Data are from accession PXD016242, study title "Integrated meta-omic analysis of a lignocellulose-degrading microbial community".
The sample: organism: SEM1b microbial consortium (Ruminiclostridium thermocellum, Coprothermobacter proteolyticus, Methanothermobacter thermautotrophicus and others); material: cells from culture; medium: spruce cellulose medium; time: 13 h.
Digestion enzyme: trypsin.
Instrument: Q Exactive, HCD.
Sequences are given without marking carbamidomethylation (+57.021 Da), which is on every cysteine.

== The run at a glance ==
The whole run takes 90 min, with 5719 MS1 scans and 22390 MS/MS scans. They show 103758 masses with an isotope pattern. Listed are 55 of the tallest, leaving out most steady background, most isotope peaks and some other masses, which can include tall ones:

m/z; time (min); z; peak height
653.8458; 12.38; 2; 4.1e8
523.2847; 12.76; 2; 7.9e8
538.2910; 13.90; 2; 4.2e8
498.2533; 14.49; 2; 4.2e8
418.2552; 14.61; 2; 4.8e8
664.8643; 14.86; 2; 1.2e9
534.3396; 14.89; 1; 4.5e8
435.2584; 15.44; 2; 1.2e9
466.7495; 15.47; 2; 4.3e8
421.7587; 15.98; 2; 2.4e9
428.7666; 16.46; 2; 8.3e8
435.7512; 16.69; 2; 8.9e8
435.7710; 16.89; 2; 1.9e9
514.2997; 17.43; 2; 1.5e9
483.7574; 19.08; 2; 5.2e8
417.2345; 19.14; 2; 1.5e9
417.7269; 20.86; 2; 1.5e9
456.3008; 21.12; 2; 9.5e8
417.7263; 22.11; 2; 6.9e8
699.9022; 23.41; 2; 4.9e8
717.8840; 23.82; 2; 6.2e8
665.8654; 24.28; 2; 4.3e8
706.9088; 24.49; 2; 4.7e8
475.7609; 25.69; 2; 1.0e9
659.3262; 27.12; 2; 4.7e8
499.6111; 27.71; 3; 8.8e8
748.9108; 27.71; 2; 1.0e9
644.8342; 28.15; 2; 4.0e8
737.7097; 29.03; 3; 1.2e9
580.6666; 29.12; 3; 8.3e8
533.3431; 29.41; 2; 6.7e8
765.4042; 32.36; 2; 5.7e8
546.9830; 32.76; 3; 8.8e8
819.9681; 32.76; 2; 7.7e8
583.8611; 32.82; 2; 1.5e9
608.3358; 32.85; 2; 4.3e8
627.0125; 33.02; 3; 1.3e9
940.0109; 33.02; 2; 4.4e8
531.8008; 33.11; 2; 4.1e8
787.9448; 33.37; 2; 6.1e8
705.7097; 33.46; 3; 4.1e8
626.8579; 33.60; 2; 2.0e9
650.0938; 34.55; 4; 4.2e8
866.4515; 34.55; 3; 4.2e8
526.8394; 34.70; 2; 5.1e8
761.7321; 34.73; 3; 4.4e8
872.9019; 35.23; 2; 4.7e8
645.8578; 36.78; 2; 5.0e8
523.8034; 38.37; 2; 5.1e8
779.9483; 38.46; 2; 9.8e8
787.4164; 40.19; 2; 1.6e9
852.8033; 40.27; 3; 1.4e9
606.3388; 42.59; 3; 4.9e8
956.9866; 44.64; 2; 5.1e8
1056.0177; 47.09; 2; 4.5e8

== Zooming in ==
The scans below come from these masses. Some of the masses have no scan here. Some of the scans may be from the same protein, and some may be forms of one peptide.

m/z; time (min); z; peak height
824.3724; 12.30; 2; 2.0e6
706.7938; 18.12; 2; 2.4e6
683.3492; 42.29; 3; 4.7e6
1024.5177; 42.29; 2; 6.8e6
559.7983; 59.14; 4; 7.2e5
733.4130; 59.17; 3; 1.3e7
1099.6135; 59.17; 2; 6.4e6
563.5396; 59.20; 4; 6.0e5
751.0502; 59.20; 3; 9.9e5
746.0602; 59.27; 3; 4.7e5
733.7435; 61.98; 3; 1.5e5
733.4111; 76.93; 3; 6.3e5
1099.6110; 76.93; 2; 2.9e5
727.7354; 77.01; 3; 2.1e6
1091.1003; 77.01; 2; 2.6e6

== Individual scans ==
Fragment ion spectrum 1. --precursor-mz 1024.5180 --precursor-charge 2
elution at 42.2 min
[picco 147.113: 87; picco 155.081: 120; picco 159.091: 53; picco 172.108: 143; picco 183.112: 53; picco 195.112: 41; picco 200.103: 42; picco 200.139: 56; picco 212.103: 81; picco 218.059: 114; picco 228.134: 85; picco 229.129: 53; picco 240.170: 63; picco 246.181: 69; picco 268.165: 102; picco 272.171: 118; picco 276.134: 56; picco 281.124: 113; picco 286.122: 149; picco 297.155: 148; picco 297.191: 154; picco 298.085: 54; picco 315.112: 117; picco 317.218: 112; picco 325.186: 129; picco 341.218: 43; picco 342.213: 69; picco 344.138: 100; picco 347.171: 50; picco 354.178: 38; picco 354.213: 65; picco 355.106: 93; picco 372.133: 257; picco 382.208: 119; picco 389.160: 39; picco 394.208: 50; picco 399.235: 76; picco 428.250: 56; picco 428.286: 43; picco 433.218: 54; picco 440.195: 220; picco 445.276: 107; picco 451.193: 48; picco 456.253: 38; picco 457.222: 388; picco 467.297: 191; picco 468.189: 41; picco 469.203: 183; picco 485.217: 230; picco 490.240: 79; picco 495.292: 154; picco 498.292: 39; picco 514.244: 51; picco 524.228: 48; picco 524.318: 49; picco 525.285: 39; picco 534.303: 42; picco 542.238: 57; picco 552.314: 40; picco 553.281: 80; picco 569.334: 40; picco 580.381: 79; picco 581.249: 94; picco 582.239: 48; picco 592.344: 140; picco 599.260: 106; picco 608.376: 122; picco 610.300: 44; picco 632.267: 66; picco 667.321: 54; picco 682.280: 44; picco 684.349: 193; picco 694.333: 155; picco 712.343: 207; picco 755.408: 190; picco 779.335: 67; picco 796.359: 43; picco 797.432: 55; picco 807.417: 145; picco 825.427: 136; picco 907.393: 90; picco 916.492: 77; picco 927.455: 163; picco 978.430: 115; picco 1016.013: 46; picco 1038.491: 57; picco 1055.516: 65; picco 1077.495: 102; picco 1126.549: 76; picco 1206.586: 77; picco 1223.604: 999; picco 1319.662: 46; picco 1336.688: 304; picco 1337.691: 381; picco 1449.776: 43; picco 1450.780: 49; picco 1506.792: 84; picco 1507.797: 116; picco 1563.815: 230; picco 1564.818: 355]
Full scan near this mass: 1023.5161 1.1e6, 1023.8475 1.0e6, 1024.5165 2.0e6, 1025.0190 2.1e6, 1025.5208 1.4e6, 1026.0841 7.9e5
ID: CGPGLGGILPAQGDYFQAVK
Conf.: very strong
From: Pyruvate flavodoxin/ferredoxin oxidoreductase domain protein (Cthe_0866, A3DDS1, Acetivibrio thermocellus)
Fragment annotation:
m/z 147.113: y1
m/z 155.081: int GP
m/z 172.108: int AQ-CO
m/z 200.103: int AQ
m/z 212.103: int GPG
m/z 218.059: b2
m/z 228.134: int GLG
m/z 246.181: y2
m/z 268.165: int PGL
m/z 276.134: int FQ
m/z 297.155: int PAQ
m/z 315.112: b3
m/z 317.218: y3
m/z 325.186: int GPGL
m/z 341.218: int LGGI
m/z 344.138: a4
m/z 347.171: int FQA
m/z 354.178: int PAQG
m/z 372.133: b4
m/z 382.208: int PGLGG
m/z 428.250: y4-NH3
m/z 445.276: y4
m/z 457.222: a5
m/z 469.203: int PAQGD
m/z 485.217: b5
m/z 495.292: int PGLGGI
m/z 514.244: a6
m/z 524.228: b6-H2O
m/z 542.238: b6
m/z 581.249: b7-H2O
m/z 592.344: y5
m/z 599.260: b7
m/z 632.267: int PAQGDY
m/z 684.349: a8
m/z 694.333: b8-H2O
m/z 712.343: b8
m/z 755.408: y6
m/z 797.432: a9
m/z 807.417: b9-H2O
m/z 825.427: b9
m/z 927.455: y8
m/z 1038.491: y9-NH3
m/z 1055.516: y9
m/z 1126.549: y10
m/z 1206.586: y11-NH3
m/z 1223.604: y11
m/z 1319.662: y12-NH3
m/z 1336.688: y12
m/z 1337.691: y12 isotope
m/z 1449.776: y13
m/z 1450.780: y13 isotope
m/z 1506.792: y14
m/z 1507.797: y14 isotope
m/z 1563.815: y15
m/z 1564.818: y15 isotope

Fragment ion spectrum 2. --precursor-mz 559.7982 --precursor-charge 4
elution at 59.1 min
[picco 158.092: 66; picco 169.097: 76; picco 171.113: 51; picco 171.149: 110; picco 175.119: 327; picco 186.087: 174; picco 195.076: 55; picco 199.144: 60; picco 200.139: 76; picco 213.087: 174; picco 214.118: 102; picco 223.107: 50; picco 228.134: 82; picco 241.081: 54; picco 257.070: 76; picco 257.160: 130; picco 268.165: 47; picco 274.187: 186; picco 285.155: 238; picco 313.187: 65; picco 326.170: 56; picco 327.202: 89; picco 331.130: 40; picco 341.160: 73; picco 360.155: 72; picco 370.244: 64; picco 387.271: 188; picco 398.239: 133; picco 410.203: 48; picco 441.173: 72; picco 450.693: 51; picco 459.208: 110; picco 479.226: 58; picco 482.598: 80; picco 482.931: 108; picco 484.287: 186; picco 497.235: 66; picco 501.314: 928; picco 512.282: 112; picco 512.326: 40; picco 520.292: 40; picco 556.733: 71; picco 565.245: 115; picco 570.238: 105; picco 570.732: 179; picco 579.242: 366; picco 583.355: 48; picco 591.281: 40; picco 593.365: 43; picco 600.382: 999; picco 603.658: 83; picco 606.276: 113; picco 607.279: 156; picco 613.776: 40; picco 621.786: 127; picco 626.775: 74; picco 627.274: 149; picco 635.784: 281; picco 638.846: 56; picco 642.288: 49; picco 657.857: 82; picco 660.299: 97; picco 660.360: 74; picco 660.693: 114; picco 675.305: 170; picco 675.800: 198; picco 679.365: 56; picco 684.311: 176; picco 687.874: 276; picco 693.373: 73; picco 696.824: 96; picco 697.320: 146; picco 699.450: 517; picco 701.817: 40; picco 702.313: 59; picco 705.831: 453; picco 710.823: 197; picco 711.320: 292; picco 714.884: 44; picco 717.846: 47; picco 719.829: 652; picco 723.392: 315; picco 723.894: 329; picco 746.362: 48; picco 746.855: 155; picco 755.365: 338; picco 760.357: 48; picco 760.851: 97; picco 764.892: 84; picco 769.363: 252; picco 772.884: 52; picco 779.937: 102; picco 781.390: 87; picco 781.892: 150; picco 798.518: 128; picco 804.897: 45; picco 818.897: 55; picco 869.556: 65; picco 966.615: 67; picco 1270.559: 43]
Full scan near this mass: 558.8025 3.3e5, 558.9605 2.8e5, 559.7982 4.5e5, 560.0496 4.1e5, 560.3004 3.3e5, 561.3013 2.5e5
ID: QEGLSYLAGAELPAVVVNIVR with a calcium ion in place of two protons (+37.947 Da); the site is not settled
Conf.: strong
From: Pyruvate flavodoxin/ferredoxin oxidoreductase domain protein (Cthe_0866, A3DDS1, Acetivibrio thermocellus)
Fragment annotation:
m/z 158.092: y1-NH3
m/z 175.119: y1
m/z 241.081: b2-NH3
m/z 257.160: y2-NH3
m/z 268.165: int PAV
m/z 274.187: y2
m/z 313.187: int VVN
m/z 327.202: int VNI
m/z 370.244: y3-NH3
m/z 387.271: y3
m/z 410.203: b4-H2O
m/z 484.287: y4-NH3
m/z 497.235: b5-H2O
m/z 501.314: y4
m/z 583.355: y5-NH3
m/z 600.382: y5
m/z 660.299: b6-H2O
m/z 679.365: y13-NH3++
m/z 687.874: y13++
m/z 699.450: y6
m/z 714.884: y14-NH3++
m/z 723.392: y14++
m/z 723.894: y14++ isotope
m/z 779.937: y15++
m/z 798.518: y7
m/z 869.556: y8
m/z 966.615: y9
m/z 1270.559: b12

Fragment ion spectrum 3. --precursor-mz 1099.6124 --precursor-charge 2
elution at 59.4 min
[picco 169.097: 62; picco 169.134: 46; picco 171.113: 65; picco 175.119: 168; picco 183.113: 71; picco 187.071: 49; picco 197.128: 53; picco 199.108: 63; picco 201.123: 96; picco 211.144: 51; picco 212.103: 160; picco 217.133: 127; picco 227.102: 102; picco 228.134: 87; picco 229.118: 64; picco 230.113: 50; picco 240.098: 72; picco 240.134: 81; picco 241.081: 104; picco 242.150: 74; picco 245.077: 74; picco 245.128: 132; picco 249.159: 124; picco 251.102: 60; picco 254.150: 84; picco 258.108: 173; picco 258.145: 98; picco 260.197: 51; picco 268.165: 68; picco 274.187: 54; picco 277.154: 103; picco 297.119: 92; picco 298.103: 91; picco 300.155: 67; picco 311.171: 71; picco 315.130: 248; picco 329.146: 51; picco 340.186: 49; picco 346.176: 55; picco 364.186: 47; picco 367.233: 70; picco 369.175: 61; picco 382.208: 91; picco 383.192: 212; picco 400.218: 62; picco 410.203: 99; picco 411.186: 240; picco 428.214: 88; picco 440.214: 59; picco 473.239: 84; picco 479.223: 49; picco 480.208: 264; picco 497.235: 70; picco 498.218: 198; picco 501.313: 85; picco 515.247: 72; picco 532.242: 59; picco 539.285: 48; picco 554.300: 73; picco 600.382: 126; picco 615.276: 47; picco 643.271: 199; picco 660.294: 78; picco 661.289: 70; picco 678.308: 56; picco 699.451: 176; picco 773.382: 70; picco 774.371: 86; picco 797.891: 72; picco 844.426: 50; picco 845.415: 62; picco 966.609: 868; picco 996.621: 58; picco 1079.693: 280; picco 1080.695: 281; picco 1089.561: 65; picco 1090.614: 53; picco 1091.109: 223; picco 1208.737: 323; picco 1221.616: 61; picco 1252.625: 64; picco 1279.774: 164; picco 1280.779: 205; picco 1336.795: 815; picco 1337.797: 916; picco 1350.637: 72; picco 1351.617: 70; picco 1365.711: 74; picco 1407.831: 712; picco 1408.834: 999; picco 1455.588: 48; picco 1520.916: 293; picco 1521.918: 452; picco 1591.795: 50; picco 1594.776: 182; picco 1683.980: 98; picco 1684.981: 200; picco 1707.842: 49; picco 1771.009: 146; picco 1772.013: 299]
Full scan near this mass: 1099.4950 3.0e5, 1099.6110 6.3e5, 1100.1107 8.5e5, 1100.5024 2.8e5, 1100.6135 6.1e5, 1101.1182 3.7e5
Relative to scan 2, this peptide measures about 37.95 Da lighter. The peaks in common include scan 2's y1, y2, y4, y5, y6 and y9.
ID: QEGLSYLAGAELPAVVVNIVR
Conf.: very strong
From: Pyruvate flavodoxin/ferredoxin oxidoreductase domain protein (Cthe_0866, A3DDS1, Acetivibrio thermocellus)
Fragment annotation:
m/z 169.097: int PA
m/z 171.113: int GL
m/z 175.119: y1
m/z 183.113: int LS-H2O
m/z 187.071: int EG
m/z 201.123: int LS
m/z 211.144: int LP
m/z 228.134: int NI
m/z 230.113: a2
m/z 240.098: b2-H2O
m/z 240.134: int GLS-H2O
m/z 241.081: b2-NH3
m/z 242.150: int LAG
m/z 249.159: int YL-CO
m/z 251.102: int SY
m/z 258.108: b2
m/z 258.145: int GLS
m/z 268.165: int PAV
m/z 274.187: y2
m/z 277.154: int YL
m/z 297.119: b3-H2O
m/z 298.103: b3-NH3
m/z 300.155: int EGL
m/z 315.130: b3
m/z 329.146: int AGAE
m/z 340.186: int ELP
m/z 346.176: int LSY-H2O
m/z 364.186: int LSY
m/z 367.233: int PAVV
m/z 400.218: a4
m/z 410.203: b4-H2O
m/z 411.186: b4-NH3
m/z 428.214: b4
m/z 497.235: b5-H2O
m/z 498.218: b5-NH3
m/z 501.313: y4
m/z 515.247: b5
m/z 600.382: y5
m/z 660.294: b6-H2O
m/z 661.289: b6-NH3
m/z 678.308: b6
m/z 699.451: y6
m/z 773.382: b7-H2O
m/z 774.371: b7-NH3
m/z 844.426: b8-H2O
m/z 966.609: y9
m/z 1079.693: y10
m/z 1080.695: y10 isotope
m/z 1090.614: p-H2O++
m/z 1091.109: p-NH3++
m/z 1208.737: y11
m/z 1279.774: y12
m/z 1280.779: y12 isotope
m/z 1336.795: y13
m/z 1337.797: y13 isotope
m/z 1407.831: y14
m/z 1408.834: y14 isotope
m/z 1520.916: y15
m/z 1521.918: y15 isotope
m/z 1683.980: y16
m/z 1771.009: y17
m/z 1772.013: y17 isotope

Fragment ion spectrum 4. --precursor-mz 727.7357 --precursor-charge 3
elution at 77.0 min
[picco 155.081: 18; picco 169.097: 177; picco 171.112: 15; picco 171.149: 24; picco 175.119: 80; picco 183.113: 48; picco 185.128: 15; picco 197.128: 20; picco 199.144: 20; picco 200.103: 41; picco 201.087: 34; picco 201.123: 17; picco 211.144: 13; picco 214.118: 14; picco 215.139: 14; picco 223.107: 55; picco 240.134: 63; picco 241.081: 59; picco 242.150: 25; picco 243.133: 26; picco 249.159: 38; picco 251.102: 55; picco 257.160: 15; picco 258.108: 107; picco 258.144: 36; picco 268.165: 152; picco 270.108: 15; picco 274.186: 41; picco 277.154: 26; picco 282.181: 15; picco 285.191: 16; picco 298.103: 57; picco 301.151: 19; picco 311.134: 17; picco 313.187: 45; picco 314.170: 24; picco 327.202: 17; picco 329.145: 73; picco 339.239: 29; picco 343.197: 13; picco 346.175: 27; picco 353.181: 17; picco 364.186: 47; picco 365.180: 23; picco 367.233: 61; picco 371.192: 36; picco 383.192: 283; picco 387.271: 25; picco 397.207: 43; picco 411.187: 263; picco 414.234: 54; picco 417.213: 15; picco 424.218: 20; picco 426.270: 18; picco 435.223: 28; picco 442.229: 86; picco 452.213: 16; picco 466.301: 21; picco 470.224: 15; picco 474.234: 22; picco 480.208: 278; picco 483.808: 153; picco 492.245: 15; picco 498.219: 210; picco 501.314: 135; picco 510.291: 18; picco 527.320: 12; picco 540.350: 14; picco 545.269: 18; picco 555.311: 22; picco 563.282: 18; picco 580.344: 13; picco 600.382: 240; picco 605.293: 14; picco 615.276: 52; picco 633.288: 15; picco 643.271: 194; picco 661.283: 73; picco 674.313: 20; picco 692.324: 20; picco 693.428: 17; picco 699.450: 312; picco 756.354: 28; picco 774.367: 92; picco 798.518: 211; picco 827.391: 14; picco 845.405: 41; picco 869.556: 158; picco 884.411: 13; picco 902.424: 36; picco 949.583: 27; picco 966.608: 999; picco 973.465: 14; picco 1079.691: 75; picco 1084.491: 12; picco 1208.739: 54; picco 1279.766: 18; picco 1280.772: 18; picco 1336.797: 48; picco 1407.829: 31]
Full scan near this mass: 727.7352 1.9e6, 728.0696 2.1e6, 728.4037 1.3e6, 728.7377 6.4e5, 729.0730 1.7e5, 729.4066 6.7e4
Compared with scan 3, the neutral mass is about 17.02 Da lighter. The peaks in common include scan 3's y5, y6, y9, y10, y11, y12, y13 and y14. Moved by the same mass: scan 3's b2 to 241.081, b3 to 298.103, b4 to 411.187, b5 to 498.219, b6 to 661.283.
ID: [Gln->pyro-Glu]-QEGLSYLAGAELPAVVVNIVR
Conf.: very strong
From: Pyruvate flavodoxin/ferredoxin oxidoreductase domain protein (Cthe_0866, A3DDS1, Acetivibrio thermocellus)
Fragment annotation:
m/z 169.097: int PA
m/z 171.112: int GL
m/z 171.149: int VV-CO
m/z 175.119: y1
m/z 183.113: int LS-H2O
m/z 185.128: int LA
m/z 199.144: int VV
m/z 200.103: int AGA
m/z 201.087: int AE
m/z 201.123: int LS
m/z 211.144: int LP
m/z 214.118: int VN
m/z 215.139: int EL-CO
m/z 223.107: int SY-CO
m/z 240.134: int GLS-H2O
m/z 241.081: b2
m/z 242.150: int LAG
m/z 243.133: int EL
m/z 249.159: int YL-CO
m/z 251.102: int SY
m/z 257.160: y2-NH3
m/z 258.108: int GAE
m/z 258.144: int GLS
m/z 268.165: int PAV
m/z 270.108: a3
m/z 274.186: y2
m/z 277.154: int YL
m/z 282.181: int LPA
m/z 298.103: b3
m/z 313.187: int VVN
m/z 314.170: int AEL
m/z 327.202: int VNI
m/z 329.145: int AGAE
m/z 346.175: int LSY-H2O
m/z 364.186: int LSY
m/z 367.233: int PAVV
m/z 371.192: int GAEL
m/z 383.192: a4
m/z 387.271: y3
m/z 411.187: b4
m/z 426.270: int VVNI
m/z 435.223: int SYLA
m/z 466.301: int PAVVV
m/z 470.224: a5
m/z 480.208: b5-H2O
m/z 483.808: y9++
m/z 498.219: b5
m/z 501.314: y4
m/z 540.350: y10++
m/z 580.344: int PAVVVN
m/z 600.382: y5
m/z 633.288: a6
m/z 643.271: b6-H2O
m/z 661.283: b6
m/z 699.450: y6
m/z 756.354: b7-H2O
m/z 774.367: b7
m/z 798.518: y7
m/z 827.391: b8-H2O
m/z 845.405: b8
m/z 869.556: y8
m/z 884.411: b9-H2O
m/z 902.424: b9
m/z 949.583: y9-NH3
m/z 966.608: y9
m/z 973.465: b10
m/z 1079.691: y10
m/z 1084.491: b11-H2O
m/z 1208.739: y11
m/z 1279.766: y12
m/z 1280.772: y12 isotope
m/z 1336.797: y13
m/z 1407.829: y14

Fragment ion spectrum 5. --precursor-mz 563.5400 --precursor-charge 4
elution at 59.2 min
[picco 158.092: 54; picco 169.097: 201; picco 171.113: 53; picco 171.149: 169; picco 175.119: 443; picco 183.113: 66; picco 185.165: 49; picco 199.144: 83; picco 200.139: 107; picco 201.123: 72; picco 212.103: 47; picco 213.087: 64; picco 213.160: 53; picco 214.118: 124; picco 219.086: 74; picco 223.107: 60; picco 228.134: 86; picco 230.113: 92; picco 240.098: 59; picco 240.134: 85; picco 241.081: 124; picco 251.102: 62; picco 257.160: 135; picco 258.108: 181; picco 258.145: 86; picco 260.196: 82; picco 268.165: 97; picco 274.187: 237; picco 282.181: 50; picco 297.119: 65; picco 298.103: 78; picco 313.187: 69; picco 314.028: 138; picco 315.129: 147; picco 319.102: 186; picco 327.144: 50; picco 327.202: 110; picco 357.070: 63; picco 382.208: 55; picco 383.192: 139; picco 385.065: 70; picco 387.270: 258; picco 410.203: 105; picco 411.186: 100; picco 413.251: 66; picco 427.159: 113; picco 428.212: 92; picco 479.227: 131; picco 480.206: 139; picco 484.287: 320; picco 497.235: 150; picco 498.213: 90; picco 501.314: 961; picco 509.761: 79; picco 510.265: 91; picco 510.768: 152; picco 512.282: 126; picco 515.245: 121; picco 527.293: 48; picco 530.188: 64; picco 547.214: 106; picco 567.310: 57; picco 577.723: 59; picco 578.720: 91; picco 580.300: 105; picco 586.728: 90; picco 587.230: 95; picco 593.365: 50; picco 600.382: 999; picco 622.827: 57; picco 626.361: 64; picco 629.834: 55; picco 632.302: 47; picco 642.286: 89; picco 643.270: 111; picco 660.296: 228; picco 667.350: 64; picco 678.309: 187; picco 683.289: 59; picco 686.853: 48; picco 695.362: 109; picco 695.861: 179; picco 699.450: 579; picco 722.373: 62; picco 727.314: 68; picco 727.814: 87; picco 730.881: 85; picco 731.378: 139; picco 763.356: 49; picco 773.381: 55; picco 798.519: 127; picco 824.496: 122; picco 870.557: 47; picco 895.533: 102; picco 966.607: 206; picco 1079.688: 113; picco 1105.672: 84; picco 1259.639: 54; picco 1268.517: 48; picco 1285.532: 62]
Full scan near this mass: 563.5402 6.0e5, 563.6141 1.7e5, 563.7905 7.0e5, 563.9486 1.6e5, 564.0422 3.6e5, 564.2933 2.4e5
Against scan 3, this peptide measures about 52.92 Da heavier. Recurring here: scan 3's b6, y1, y2, y4, y5, y6, y9 and y10.
ID: QEGLSYLAGAELPAVVVNIVR, carrying an iron(III) ion in place of three protons (+52.911 Da) at an undetermined site
Conf.: strong
From: Pyruvate flavodoxin/ferredoxin oxidoreductase domain protein (Cthe_0866, A3DDS1, Acetivibrio thermocellus)
Fragment annotation:
m/z 158.092: y1-NH3
m/z 169.097: int PA
m/z 171.113: int GL
m/z 171.149: int VV-CO
m/z 175.119: y1
m/z 183.113: int LS-H2O
m/z 185.165: int IV-CO
m/z 199.144: int VV
m/z 200.139: int NI-CO
m/z 201.123: int LS
m/z 213.160: int IV
m/z 214.118: int VN
m/z 223.107: int SY-CO
m/z 228.134: int NI
m/z 230.113: a2
m/z 240.098: b2-H2O
m/z 240.134: int GLS-H2O
m/z 241.081: b2-NH3
m/z 251.102: int SY
m/z 257.160: y2-NH3
m/z 258.108: b2
m/z 258.145: int GLS
m/z 268.165: int PAV
m/z 274.187: y2
m/z 282.181: int LPA
m/z 297.119: b3-H2O
m/z 298.103: b3-NH3
m/z 313.187: int VVN
m/z 315.129: b3
m/z 327.202: int VNI
m/z 387.270: y3
m/z 410.203: b4-H2O
m/z 411.186: b4-NH3
m/z 428.212: b4
m/z 484.287: y4-NH3
m/z 497.235: b5-H2O
m/z 501.314: y4
m/z 515.245: b5
m/z 600.382: y5
m/z 660.296: b6-H2O
m/z 678.309: b6
m/z 695.362: y13++
m/z 695.861: y13++ isotope
m/z 699.450: y6
m/z 730.881: y14++
m/z 731.378: y14++ isotope
m/z 773.381: b7-H2O
m/z 798.519: y7
m/z 966.607: y9
m/z 1079.688: y10
m/z 1285.532: b12

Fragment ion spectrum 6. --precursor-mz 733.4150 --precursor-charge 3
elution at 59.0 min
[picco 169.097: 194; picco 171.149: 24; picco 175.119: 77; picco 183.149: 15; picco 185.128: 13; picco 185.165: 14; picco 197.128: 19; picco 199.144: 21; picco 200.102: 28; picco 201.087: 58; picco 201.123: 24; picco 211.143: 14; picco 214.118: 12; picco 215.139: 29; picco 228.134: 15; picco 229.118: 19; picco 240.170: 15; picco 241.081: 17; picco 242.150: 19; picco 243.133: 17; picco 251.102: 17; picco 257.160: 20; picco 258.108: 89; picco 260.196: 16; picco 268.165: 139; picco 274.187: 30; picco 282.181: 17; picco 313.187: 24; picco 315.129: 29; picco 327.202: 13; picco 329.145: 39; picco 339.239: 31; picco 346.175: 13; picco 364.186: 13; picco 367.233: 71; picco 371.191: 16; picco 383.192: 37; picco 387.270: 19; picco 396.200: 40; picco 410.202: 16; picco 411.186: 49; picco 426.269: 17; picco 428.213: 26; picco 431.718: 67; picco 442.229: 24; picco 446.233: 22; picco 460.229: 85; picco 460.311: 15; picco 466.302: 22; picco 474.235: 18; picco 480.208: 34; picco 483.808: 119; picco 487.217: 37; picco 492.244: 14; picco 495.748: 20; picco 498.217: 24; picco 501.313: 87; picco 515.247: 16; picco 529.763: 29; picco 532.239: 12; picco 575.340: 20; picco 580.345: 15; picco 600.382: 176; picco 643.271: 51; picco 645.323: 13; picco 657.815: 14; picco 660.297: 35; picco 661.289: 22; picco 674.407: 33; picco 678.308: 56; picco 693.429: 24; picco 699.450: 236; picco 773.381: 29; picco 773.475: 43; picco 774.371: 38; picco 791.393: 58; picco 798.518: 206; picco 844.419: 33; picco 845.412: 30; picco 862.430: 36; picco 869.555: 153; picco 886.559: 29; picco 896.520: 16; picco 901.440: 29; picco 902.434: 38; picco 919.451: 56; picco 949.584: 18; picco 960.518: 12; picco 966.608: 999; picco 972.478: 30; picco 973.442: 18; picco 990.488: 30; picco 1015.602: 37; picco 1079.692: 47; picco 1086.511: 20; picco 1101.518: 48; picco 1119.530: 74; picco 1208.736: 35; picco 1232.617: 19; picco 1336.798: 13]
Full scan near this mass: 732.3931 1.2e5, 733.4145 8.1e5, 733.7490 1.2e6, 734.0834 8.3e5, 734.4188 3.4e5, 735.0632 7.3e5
The same neutral mass as scan 3, at another charge and at about the same time. Shared peaks include scan 3's y2, y4, y5, y6, y9, y10, y11 and y13.
ID: QEGLSYLAGAELPAVVVNIVR
Conf.: very strong
From: Pyruvate flavodoxin/ferredoxin oxidoreductase domain protein (Cthe_0866, A3DDS1, Acetivibrio thermocellus)
Fragment annotation:
m/z 169.097: int PA
m/z 171.149: int VV-CO
m/z 175.119: y1
m/z 183.149: int LP-CO
m/z 185.128: int LA
m/z 199.144: int VV
m/z 200.102: int AGA
m/z 201.087: int AE
m/z 201.123: int LS
m/z 211.143: int LP
m/z 214.118: int VN
m/z 215.139: int EL-CO
m/z 228.134: int NI
m/z 241.081: b2-NH3
m/z 242.150: int LAG
m/z 243.133: int EL
m/z 251.102: int SY
m/z 257.160: y2-NH3
m/z 258.108: b2
m/z 268.165: int PAV
m/z 274.187: y2
m/z 282.181: int LPA
m/z 313.187: int VVN
m/z 315.129: b3
m/z 327.202: int VNI
m/z 329.145: int AGAE
m/z 346.175: int LSY-H2O
m/z 364.186: int LSY
m/z 367.233: int PAVV
m/z 371.191: int GAEL
m/z 387.270: y3
m/z 410.202: b4-H2O
m/z 411.186: b4-NH3
m/z 426.269: int VVNI
m/z 428.213: b4
m/z 466.302: int PAVVV
m/z 483.808: y9++
m/z 498.217: b5-NH3
m/z 501.313: y4
m/z 515.247: b5
m/z 580.345: int PAVVVN
m/z 600.382: y5
m/z 660.297: b6-H2O
m/z 678.308: b6
m/z 699.450: y6
m/z 773.381: b7-H2O
m/z 774.371: b7-NH3
m/z 791.393: b7
m/z 798.518: y7
m/z 844.419: b8-H2O
m/z 862.430: b8
m/z 869.555: y8
m/z 901.440: b9-H2O
m/z 919.451: b9
m/z 949.584: y9-NH3
m/z 966.608: y9
m/z 972.478: b10-H2O
m/z 990.488: b10
m/z 1079.692: y10
m/z 1101.518: b11-H2O
m/z 1119.530: b11
m/z 1208.736: y11
m/z 1232.617: b12
m/z 1336.798: y13

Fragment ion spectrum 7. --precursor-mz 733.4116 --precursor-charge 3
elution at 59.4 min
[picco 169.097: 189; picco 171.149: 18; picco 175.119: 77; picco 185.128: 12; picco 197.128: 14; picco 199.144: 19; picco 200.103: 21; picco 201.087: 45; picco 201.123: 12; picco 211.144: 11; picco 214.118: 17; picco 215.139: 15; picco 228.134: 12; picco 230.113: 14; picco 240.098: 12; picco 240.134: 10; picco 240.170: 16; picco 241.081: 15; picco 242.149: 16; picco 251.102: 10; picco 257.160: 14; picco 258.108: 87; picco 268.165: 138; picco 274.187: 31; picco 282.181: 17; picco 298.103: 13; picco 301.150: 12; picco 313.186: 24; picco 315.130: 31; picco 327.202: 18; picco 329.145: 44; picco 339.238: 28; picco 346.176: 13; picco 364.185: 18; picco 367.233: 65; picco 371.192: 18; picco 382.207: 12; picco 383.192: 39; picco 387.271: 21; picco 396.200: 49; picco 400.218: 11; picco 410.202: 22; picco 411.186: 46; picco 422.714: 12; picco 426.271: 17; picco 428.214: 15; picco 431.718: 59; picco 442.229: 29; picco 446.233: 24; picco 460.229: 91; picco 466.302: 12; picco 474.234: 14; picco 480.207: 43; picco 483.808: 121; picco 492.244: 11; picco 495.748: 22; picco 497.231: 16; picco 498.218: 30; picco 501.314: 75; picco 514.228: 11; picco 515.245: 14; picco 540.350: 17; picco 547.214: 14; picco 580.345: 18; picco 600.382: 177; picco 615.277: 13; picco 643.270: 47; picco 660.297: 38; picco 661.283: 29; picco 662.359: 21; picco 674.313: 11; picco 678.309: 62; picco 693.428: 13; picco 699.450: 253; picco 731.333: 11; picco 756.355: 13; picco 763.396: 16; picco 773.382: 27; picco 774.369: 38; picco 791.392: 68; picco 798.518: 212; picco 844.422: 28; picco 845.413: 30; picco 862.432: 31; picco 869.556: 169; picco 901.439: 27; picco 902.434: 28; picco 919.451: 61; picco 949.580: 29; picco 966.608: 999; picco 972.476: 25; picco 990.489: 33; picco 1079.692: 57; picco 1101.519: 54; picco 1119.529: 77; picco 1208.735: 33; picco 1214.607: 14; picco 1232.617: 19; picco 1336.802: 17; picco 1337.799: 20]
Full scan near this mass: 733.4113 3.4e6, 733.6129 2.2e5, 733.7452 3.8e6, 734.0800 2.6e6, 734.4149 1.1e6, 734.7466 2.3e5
The same neutral mass as scan 3, in a different charge state and at about the same time. Recurring here: scan 3's y2, y4, y5, y6, y9, y10, y11 and y13.
ID: QEGLSYLAGAELPAVVVNIVR
Conf.: very strong
From: Pyruvate flavodoxin/ferredoxin oxidoreductase domain protein (Cthe_0866, A3DDS1, Acetivibrio thermocellus)
Fragment annotation:
m/z 169.097: int PA
m/z 171.149: int VV-CO
m/z 175.119: y1
m/z 185.128: int LA
m/z 199.144: int VV
m/z 200.103: int AGA
m/z 201.087: int AE
m/z 201.123: int LS
m/z 211.144: int LP
m/z 214.118: int VN
m/z 228.134: int NI
m/z 230.113: a2
m/z 240.098: b2-H2O
m/z 241.081: b2-NH3
m/z 242.149: int LAG
m/z 251.102: int SY
m/z 257.160: y2-NH3
m/z 258.108: b2
m/z 268.165: int PAV
m/z 274.187: y2
m/z 282.181: int LPA
m/z 298.103: b3-NH3
m/z 313.186: int VVN
m/z 315.130: b3
m/z 327.202: int VNI
m/z 329.145: int AGAE
m/z 346.176: int LSY-H2O
m/z 364.185: int LSY
m/z 367.233: int PAVV
m/z 371.192: int GAEL
m/z 387.271: y3
m/z 400.218: a4
m/z 410.202: b4-H2O
m/z 411.186: b4-NH3
m/z 426.271: int VVNI
m/z 428.214: b4
m/z 466.302: int PAVVV
m/z 483.808: y9++
m/z 497.231: b5-H2O
m/z 498.218: b5-NH3
m/z 501.314: y4
m/z 515.245: b5
m/z 540.350: y10++
m/z 580.345: int PAVVVN
m/z 600.382: y5
m/z 660.297: b6-H2O
m/z 661.283: b6-NH3
m/z 678.309: b6
m/z 699.450: y6
m/z 763.396: a7
m/z 773.382: b7-H2O
m/z 774.369: b7-NH3
m/z 791.392: b7
m/z 798.518: y7
m/z 844.422: b8-H2O
m/z 862.432: b8
m/z 869.556: y8
m/z 901.439: b9-H2O
m/z 919.451: b9
m/z 949.580: y9-NH3
m/z 966.608: y9
m/z 972.476: b10-H2O
m/z 990.489: b10
m/z 1079.692: y10
m/z 1101.519: b11-H2O
m/z 1119.529: b11
m/z 1208.735: y11
m/z 1214.607: b12-H2O
m/z 1232.617: b12
m/z 1336.802: y13
m/z 1337.799: y13 isotope

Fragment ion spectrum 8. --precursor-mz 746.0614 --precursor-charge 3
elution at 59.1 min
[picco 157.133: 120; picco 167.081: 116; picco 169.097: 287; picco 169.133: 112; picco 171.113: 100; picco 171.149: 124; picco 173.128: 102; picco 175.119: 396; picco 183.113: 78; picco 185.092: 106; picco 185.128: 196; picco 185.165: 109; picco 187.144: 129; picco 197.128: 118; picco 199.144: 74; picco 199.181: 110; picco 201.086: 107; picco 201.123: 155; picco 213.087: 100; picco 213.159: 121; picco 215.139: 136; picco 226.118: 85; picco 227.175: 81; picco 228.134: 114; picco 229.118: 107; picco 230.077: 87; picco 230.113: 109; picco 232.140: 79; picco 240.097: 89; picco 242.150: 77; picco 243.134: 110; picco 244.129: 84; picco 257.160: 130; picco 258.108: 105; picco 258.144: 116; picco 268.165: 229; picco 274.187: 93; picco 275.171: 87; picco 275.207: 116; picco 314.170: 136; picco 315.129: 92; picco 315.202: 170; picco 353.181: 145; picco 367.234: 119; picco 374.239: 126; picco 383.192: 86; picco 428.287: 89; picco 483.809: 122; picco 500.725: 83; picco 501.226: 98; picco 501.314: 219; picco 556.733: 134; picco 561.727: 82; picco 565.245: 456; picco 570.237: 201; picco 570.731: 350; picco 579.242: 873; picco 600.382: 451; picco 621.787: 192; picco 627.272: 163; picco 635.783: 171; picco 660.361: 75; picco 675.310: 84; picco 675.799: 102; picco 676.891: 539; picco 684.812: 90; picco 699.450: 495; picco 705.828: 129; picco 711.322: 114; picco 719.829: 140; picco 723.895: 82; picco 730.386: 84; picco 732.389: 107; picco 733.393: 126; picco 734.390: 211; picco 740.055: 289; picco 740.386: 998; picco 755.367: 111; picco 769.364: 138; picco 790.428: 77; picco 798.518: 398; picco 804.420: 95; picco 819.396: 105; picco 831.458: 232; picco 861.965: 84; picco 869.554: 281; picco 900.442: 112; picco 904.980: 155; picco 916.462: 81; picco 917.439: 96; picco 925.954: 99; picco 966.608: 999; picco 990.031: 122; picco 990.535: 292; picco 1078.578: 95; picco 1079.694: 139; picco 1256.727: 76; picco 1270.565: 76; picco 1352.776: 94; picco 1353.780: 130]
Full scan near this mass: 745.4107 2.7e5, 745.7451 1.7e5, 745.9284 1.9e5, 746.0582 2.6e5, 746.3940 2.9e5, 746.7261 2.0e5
Same neutral mass as scan 2, in a different charge state and at about the same time. Shared peaks include that scan's y1, y2, y4, y5, y6, y7, y8 and y9.
ID: QEGLSYLAGAELPAVVVNIVR with a calcium ion in place of two protons (+37.947 Da); the site is not settled
Conf.: strong
From: Pyruvate flavodoxin/ferredoxin oxidoreductase domain protein (Cthe_0866, A3DDS1, Acetivibrio thermocellus)
Fragment annotation:
m/z 175.119: y1
m/z 230.113: a2
m/z 240.097: b2-H2O
m/z 242.150: int LAG
m/z 257.160: y2-NH3
m/z 258.108: b2
m/z 258.144: int GLS
m/z 268.165: int PAV
m/z 274.187: y2
m/z 315.129: b3
m/z 367.234: int PAVV
m/z 483.809: y9++
m/z 501.314: y4
m/z 600.382: y5
m/z 660.361: y19+++
m/z 699.450: y6
m/z 740.055: p-H2O+++
m/z 740.386: p-NH3+++
m/z 798.518: y7
m/z 869.554: y8
m/z 904.980: y17++
m/z 966.608: y9
m/z 990.031: y19++
m/z 1079.694: y10
m/z 1270.565: b12

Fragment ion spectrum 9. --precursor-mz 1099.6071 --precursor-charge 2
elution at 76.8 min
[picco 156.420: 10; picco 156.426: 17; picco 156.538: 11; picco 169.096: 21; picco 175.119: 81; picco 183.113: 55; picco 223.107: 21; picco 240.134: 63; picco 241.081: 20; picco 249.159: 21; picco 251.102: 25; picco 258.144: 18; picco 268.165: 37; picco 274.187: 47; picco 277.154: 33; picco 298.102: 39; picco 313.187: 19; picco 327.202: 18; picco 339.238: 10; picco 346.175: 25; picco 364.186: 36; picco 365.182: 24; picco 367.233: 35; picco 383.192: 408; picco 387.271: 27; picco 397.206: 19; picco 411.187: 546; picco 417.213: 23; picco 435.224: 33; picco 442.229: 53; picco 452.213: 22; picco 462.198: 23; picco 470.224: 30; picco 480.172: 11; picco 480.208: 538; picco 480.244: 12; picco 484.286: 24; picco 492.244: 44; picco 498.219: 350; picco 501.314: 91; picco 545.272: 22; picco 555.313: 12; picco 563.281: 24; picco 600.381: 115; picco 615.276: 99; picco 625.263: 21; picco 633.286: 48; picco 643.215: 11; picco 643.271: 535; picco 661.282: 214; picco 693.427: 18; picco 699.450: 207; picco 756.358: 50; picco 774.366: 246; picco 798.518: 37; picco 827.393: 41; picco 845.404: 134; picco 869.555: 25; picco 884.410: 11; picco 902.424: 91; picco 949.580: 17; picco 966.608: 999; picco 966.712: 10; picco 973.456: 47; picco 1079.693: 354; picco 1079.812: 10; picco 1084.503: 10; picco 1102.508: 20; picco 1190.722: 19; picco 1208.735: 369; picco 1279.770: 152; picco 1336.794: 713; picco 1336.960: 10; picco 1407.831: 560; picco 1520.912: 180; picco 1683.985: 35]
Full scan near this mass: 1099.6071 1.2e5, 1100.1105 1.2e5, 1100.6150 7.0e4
The same precursor as scan 3, but 17 min later. Shared peaks include that scan's y9, y10, y11, y12, y13, y14, y15 and y16.
ID: QEGLSYLAGAELPAVVVNIVR
Conf.: strong
From: Pyruvate flavodoxin/ferredoxin oxidoreductase domain protein (Cthe_0866, A3DDS1, Acetivibrio thermocellus)
Fragment annotation:
m/z 169.096: int PA
m/z 175.119: y1
m/z 223.107: int SY-CO
m/z 240.134: int GLS-H2O
m/z 241.081: b2-NH3
m/z 249.159: int YL-CO
m/z 251.102: int SY
m/z 258.144: int GLS
m/z 268.165: int PAV
m/z 274.187: y2
m/z 277.154: int YL
m/z 298.102: b3-NH3
m/z 313.187: int VVN
m/z 327.202: int VNI
m/z 346.175: int LSY-H2O
m/z 364.186: int LSY
m/z 367.233: int PAVV
m/z 387.271: y3
m/z 411.187: b4-NH3
m/z 435.224: int SYLA
m/z 484.286: y4-NH3
m/z 498.219: b5-NH3
m/z 501.314: y4
m/z 600.381: y5
m/z 661.282: b6-NH3
m/z 699.450: y6
m/z 774.366: b7-NH3
m/z 798.518: y7
m/z 845.404: b8-NH3
m/z 869.555: y8
m/z 902.424: b9-NH3
m/z 949.580: y9-NH3
m/z 966.608: y9
m/z 973.456: b10-NH3
m/z 1079.693: y10
m/z 1102.508: b11-NH3
m/z 1190.722: y11-H2O
m/z 1208.735: y11
m/z 1279.770: y12
m/z 1336.794: y13
m/z 1407.831: y14
m/z 1520.912: y15
m/z 1683.985: y16

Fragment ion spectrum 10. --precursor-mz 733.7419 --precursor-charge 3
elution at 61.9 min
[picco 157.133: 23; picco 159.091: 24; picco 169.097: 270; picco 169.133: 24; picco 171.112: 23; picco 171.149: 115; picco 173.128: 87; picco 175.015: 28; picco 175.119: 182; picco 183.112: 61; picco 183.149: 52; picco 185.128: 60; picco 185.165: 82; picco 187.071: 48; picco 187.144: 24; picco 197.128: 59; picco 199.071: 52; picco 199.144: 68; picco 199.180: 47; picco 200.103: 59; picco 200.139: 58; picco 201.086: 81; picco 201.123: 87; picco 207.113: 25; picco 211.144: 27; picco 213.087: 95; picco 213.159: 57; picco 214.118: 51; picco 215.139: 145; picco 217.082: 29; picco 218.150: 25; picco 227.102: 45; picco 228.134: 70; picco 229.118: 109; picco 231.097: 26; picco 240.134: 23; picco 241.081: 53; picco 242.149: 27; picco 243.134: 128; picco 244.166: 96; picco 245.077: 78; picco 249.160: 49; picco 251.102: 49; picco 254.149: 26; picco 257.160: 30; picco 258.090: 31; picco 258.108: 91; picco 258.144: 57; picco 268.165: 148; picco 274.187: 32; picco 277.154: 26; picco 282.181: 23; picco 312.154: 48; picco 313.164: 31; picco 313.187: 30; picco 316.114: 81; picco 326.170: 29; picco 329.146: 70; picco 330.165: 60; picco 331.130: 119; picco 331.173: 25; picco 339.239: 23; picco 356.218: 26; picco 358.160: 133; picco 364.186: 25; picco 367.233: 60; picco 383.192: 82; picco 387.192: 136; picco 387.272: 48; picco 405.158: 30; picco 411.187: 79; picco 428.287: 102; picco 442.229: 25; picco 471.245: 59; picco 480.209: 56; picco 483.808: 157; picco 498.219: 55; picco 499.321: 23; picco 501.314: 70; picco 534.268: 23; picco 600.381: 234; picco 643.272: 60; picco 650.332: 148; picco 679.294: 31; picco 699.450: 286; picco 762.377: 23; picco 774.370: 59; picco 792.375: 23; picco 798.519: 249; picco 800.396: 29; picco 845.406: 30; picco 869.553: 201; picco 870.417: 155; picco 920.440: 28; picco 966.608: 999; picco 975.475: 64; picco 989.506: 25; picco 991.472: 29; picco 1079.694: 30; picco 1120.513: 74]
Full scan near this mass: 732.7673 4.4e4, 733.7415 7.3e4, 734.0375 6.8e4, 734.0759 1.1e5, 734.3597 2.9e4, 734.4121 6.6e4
Relative to scan 6, this peptide measures about 0.98 Da heavier. Shared peaks include scan 6's y4, y5, y6, y7, y8, y9, y9++ and y10. Shifted by that mass: that scan's b3 to 316.114, b6 to 679.294, b7 to 792.375, b9 to 920.440, b10 to 991.472.
ID: Q[Deamidated]EGLSYLAGAELPAVVVNIVR
Conf.: very strong
From: Pyruvate flavodoxin/ferredoxin oxidoreductase domain protein (Cthe_0866, A3DDS1, Acetivibrio thermocellus)
Fragment annotation:
m/z 175.119: y1
m/z 200.103: int AGA
m/z 231.097: a2
m/z 240.134: int GLS-H2O
m/z 241.081: b2-H2O
m/z 242.149: int LAG
m/z 257.160: y2-NH3
m/z 258.108: int GAE
m/z 258.144: int GLS
m/z 268.165: int PAV
m/z 274.187: y2
m/z 282.181: int LPA
m/z 313.187: int VVN
m/z 316.114: b3
m/z 329.146: int AGAE
m/z 364.186: int LSY
m/z 367.233: int PAVV
m/z 387.272: y3
m/z 411.187: b4-H2O
m/z 483.808: y9++
m/z 498.219: b5-H2O
m/z 501.314: y4
m/z 600.381: y5
m/z 679.294: b6
m/z 699.450: y6
m/z 774.370: b7-H2O
m/z 792.375: b7
m/z 798.519: y7
m/z 845.406: b8-H2O
m/z 869.553: y8
m/z 920.440: b9
m/z 966.608: y9
m/z 991.472: b10
m/z 1079.694: y10
m/z 1120.513: b11

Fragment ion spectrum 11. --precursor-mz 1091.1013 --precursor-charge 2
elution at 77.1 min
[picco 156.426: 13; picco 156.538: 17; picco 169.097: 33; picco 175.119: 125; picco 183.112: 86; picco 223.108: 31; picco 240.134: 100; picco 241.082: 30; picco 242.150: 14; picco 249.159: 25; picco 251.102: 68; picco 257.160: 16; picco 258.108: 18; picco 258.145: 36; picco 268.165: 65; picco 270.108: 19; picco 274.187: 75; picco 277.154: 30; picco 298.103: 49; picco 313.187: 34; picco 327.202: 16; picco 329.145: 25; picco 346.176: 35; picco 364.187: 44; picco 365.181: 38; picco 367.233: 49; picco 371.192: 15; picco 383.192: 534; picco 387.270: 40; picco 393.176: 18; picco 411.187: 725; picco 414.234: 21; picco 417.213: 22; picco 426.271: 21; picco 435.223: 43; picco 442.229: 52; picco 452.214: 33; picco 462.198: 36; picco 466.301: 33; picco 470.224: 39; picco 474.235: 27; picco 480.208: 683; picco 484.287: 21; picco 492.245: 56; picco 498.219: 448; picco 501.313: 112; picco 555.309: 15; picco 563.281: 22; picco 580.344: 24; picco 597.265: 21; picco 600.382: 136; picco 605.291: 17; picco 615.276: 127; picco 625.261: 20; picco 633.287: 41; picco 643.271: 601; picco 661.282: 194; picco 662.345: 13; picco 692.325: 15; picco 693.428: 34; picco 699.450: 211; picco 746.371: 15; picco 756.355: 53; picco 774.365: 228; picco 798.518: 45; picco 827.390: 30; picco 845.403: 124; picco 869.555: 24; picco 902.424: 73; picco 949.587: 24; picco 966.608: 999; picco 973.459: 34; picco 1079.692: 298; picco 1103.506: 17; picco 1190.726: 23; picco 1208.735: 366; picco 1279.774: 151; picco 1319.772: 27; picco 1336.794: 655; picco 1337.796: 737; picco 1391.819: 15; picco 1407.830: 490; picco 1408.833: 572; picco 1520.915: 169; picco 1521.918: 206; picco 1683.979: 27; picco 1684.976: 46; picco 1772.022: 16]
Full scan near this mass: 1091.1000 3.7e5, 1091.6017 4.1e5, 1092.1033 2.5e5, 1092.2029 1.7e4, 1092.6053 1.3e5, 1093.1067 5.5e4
The same neutral mass as scan 4, at another charge and at about the same time. Recurring here: that scan's y7, y8, y9, y10, y11, y12, y13 and y14.
ID: [Gln->pyro-Glu]-QEGLSYLAGAELPAVVVNIVR
Conf.: very strong
From: Pyruvate flavodoxin/ferredoxin oxidoreductase domain protein (Cthe_0866, A3DDS1, Acetivibrio thermocellus)
Fragment annotation:
m/z 169.097: int PA
m/z 175.119: y1
m/z 223.108: int SY-CO
m/z 240.134: int GLS-H2O
m/z 241.082: b2
m/z 242.150: int LAG
m/z 249.159: int YL-CO
m/z 251.102: int SY
m/z 257.160: y2-NH3
m/z 258.108: int GAE
m/z 258.145: int GLS
m/z 268.165: int PAV
m/z 270.108: a3
m/z 274.187: y2
m/z 277.154: int YL
m/z 298.103: b3
m/z 313.187: int VVN
m/z 327.202: int VNI
m/z 329.145: int AGAE
m/z 346.176: int LSY-H2O
m/z 364.187: int LSY
m/z 367.233: int PAVV
m/z 371.192: int GAEL
m/z 383.192: a4
m/z 387.270: y3
m/z 393.176: b4-H2O
m/z 411.187: b4
m/z 426.271: int VVNI
m/z 435.223: int SYLA
m/z 466.301: int PAVVV
m/z 470.224: a5
m/z 480.208: b5-H2O
m/z 484.287: y4-NH3
m/z 498.219: b5
m/z 501.313: y4
m/z 580.344: int PAVVVN
m/z 600.382: y5
m/z 633.287: a6
m/z 643.271: b6-H2O
m/z 661.282: b6
m/z 699.450: y6
m/z 746.371: a7
m/z 756.355: b7-H2O
m/z 774.365: b7
m/z 798.518: y7
m/z 827.390: b8-H2O
m/z 845.403: b8
m/z 869.555: y8
m/z 902.424: b9
m/z 949.587: y9-NH3
m/z 966.608: y9
m/z 973.459: b10
m/z 1079.692: y10
m/z 1190.726: y11-H2O
m/z 1208.735: y11
m/z 1279.774: y12
m/z 1319.772: y13-NH3
m/z 1336.794: y13
m/z 1337.796: y13 isotope
m/z 1407.830: y14
m/z 1408.833: y14 isotope
m/z 1520.915: y15
m/z 1521.918: y15 isotope
m/z 1683.979: y16
m/z 1684.976: y16 isotope

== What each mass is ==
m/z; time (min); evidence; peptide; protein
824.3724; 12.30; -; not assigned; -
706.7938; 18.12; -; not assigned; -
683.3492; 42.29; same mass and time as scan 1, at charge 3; CGPGLGGILPAQGDYFQAVK; Pyruvate flavodoxin/ferredoxin oxidoreductase domain protein (A3DDS1)
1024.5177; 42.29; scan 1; CGPGLGGILPAQGDYFQAVK; Pyruvate flavodoxin/ferredoxin oxidoreductase domain protein (A3DDS1)
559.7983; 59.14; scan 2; QEGLSYLAGAELPAVVVNIVR and a calcium ion in place of two protons (+37.947 Da), position not fixed by the fragments; Pyruvate flavodoxin/ferredoxin oxidoreductase domain protein (A3DDS1)
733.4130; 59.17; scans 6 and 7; QEGLSYLAGAELPAVVVNIVR; Pyruvate flavodoxin/ferredoxin oxidoreductase domain protein (A3DDS1)
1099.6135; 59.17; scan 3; QEGLSYLAGAELPAVVVNIVR; Pyruvate flavodoxin/ferredoxin oxidoreductase domain protein (A3DDS1)
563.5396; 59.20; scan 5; QEGLSYLAGAELPAVVVNIVR plus an iron(III) ion in place of three protons (+52.911 Da), site not determined; Pyruvate flavodoxin/ferredoxin oxidoreductase domain protein (A3DDS1)
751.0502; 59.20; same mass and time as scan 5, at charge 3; QEGLSYLAGAELPAVVVNIVR and an iron(III) ion in place of three protons (+52.911 Da), position not fixed by the fragments; Pyruvate flavodoxin/ferredoxin oxidoreductase domain protein (A3DDS1)
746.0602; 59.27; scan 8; QEGLSYLAGAELPAVVVNIVR + a calcium ion in place of two protons (+37.947 Da) (site open); Pyruvate flavodoxin/ferredoxin oxidoreductase domain protein (A3DDS1)
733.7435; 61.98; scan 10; Q[Deamidated]EGLSYLAGAELPAVVVNIVR; Pyruvate flavodoxin/ferredoxin oxidoreductase domain protein (A3DDS1)
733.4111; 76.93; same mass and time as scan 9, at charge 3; QEGLSYLAGAELPAVVVNIVR; Pyruvate flavodoxin/ferredoxin oxidoreductase domain protein (A3DDS1)
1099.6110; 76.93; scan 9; QEGLSYLAGAELPAVVVNIVR; Pyruvate flavodoxin/ferredoxin oxidoreductase domain protein (A3DDS1)
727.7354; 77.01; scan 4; [Gln->pyro-Glu]-QEGLSYLAGAELPAVVVNIVR; Pyruvate flavodoxin/ferredoxin oxidoreductase domain protein (A3DDS1)
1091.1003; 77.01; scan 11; [Gln->pyro-Glu]-QEGLSYLAGAELPAVVVNIVR; Pyruvate flavodoxin/ferredoxin oxidoreductase domain protein (A3DDS1)

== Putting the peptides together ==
- Scans 1, 2, 3, 4, 5, 6, 7, 8, 9, 10 and 11: 2 peptides of Pyruvate flavodoxin/ferredoxin oxidoreductase domain protein (Cthe_0866, A3DDS1, Acetivibrio thermocellus). These scans cover residues 81-121 of its 346 residues.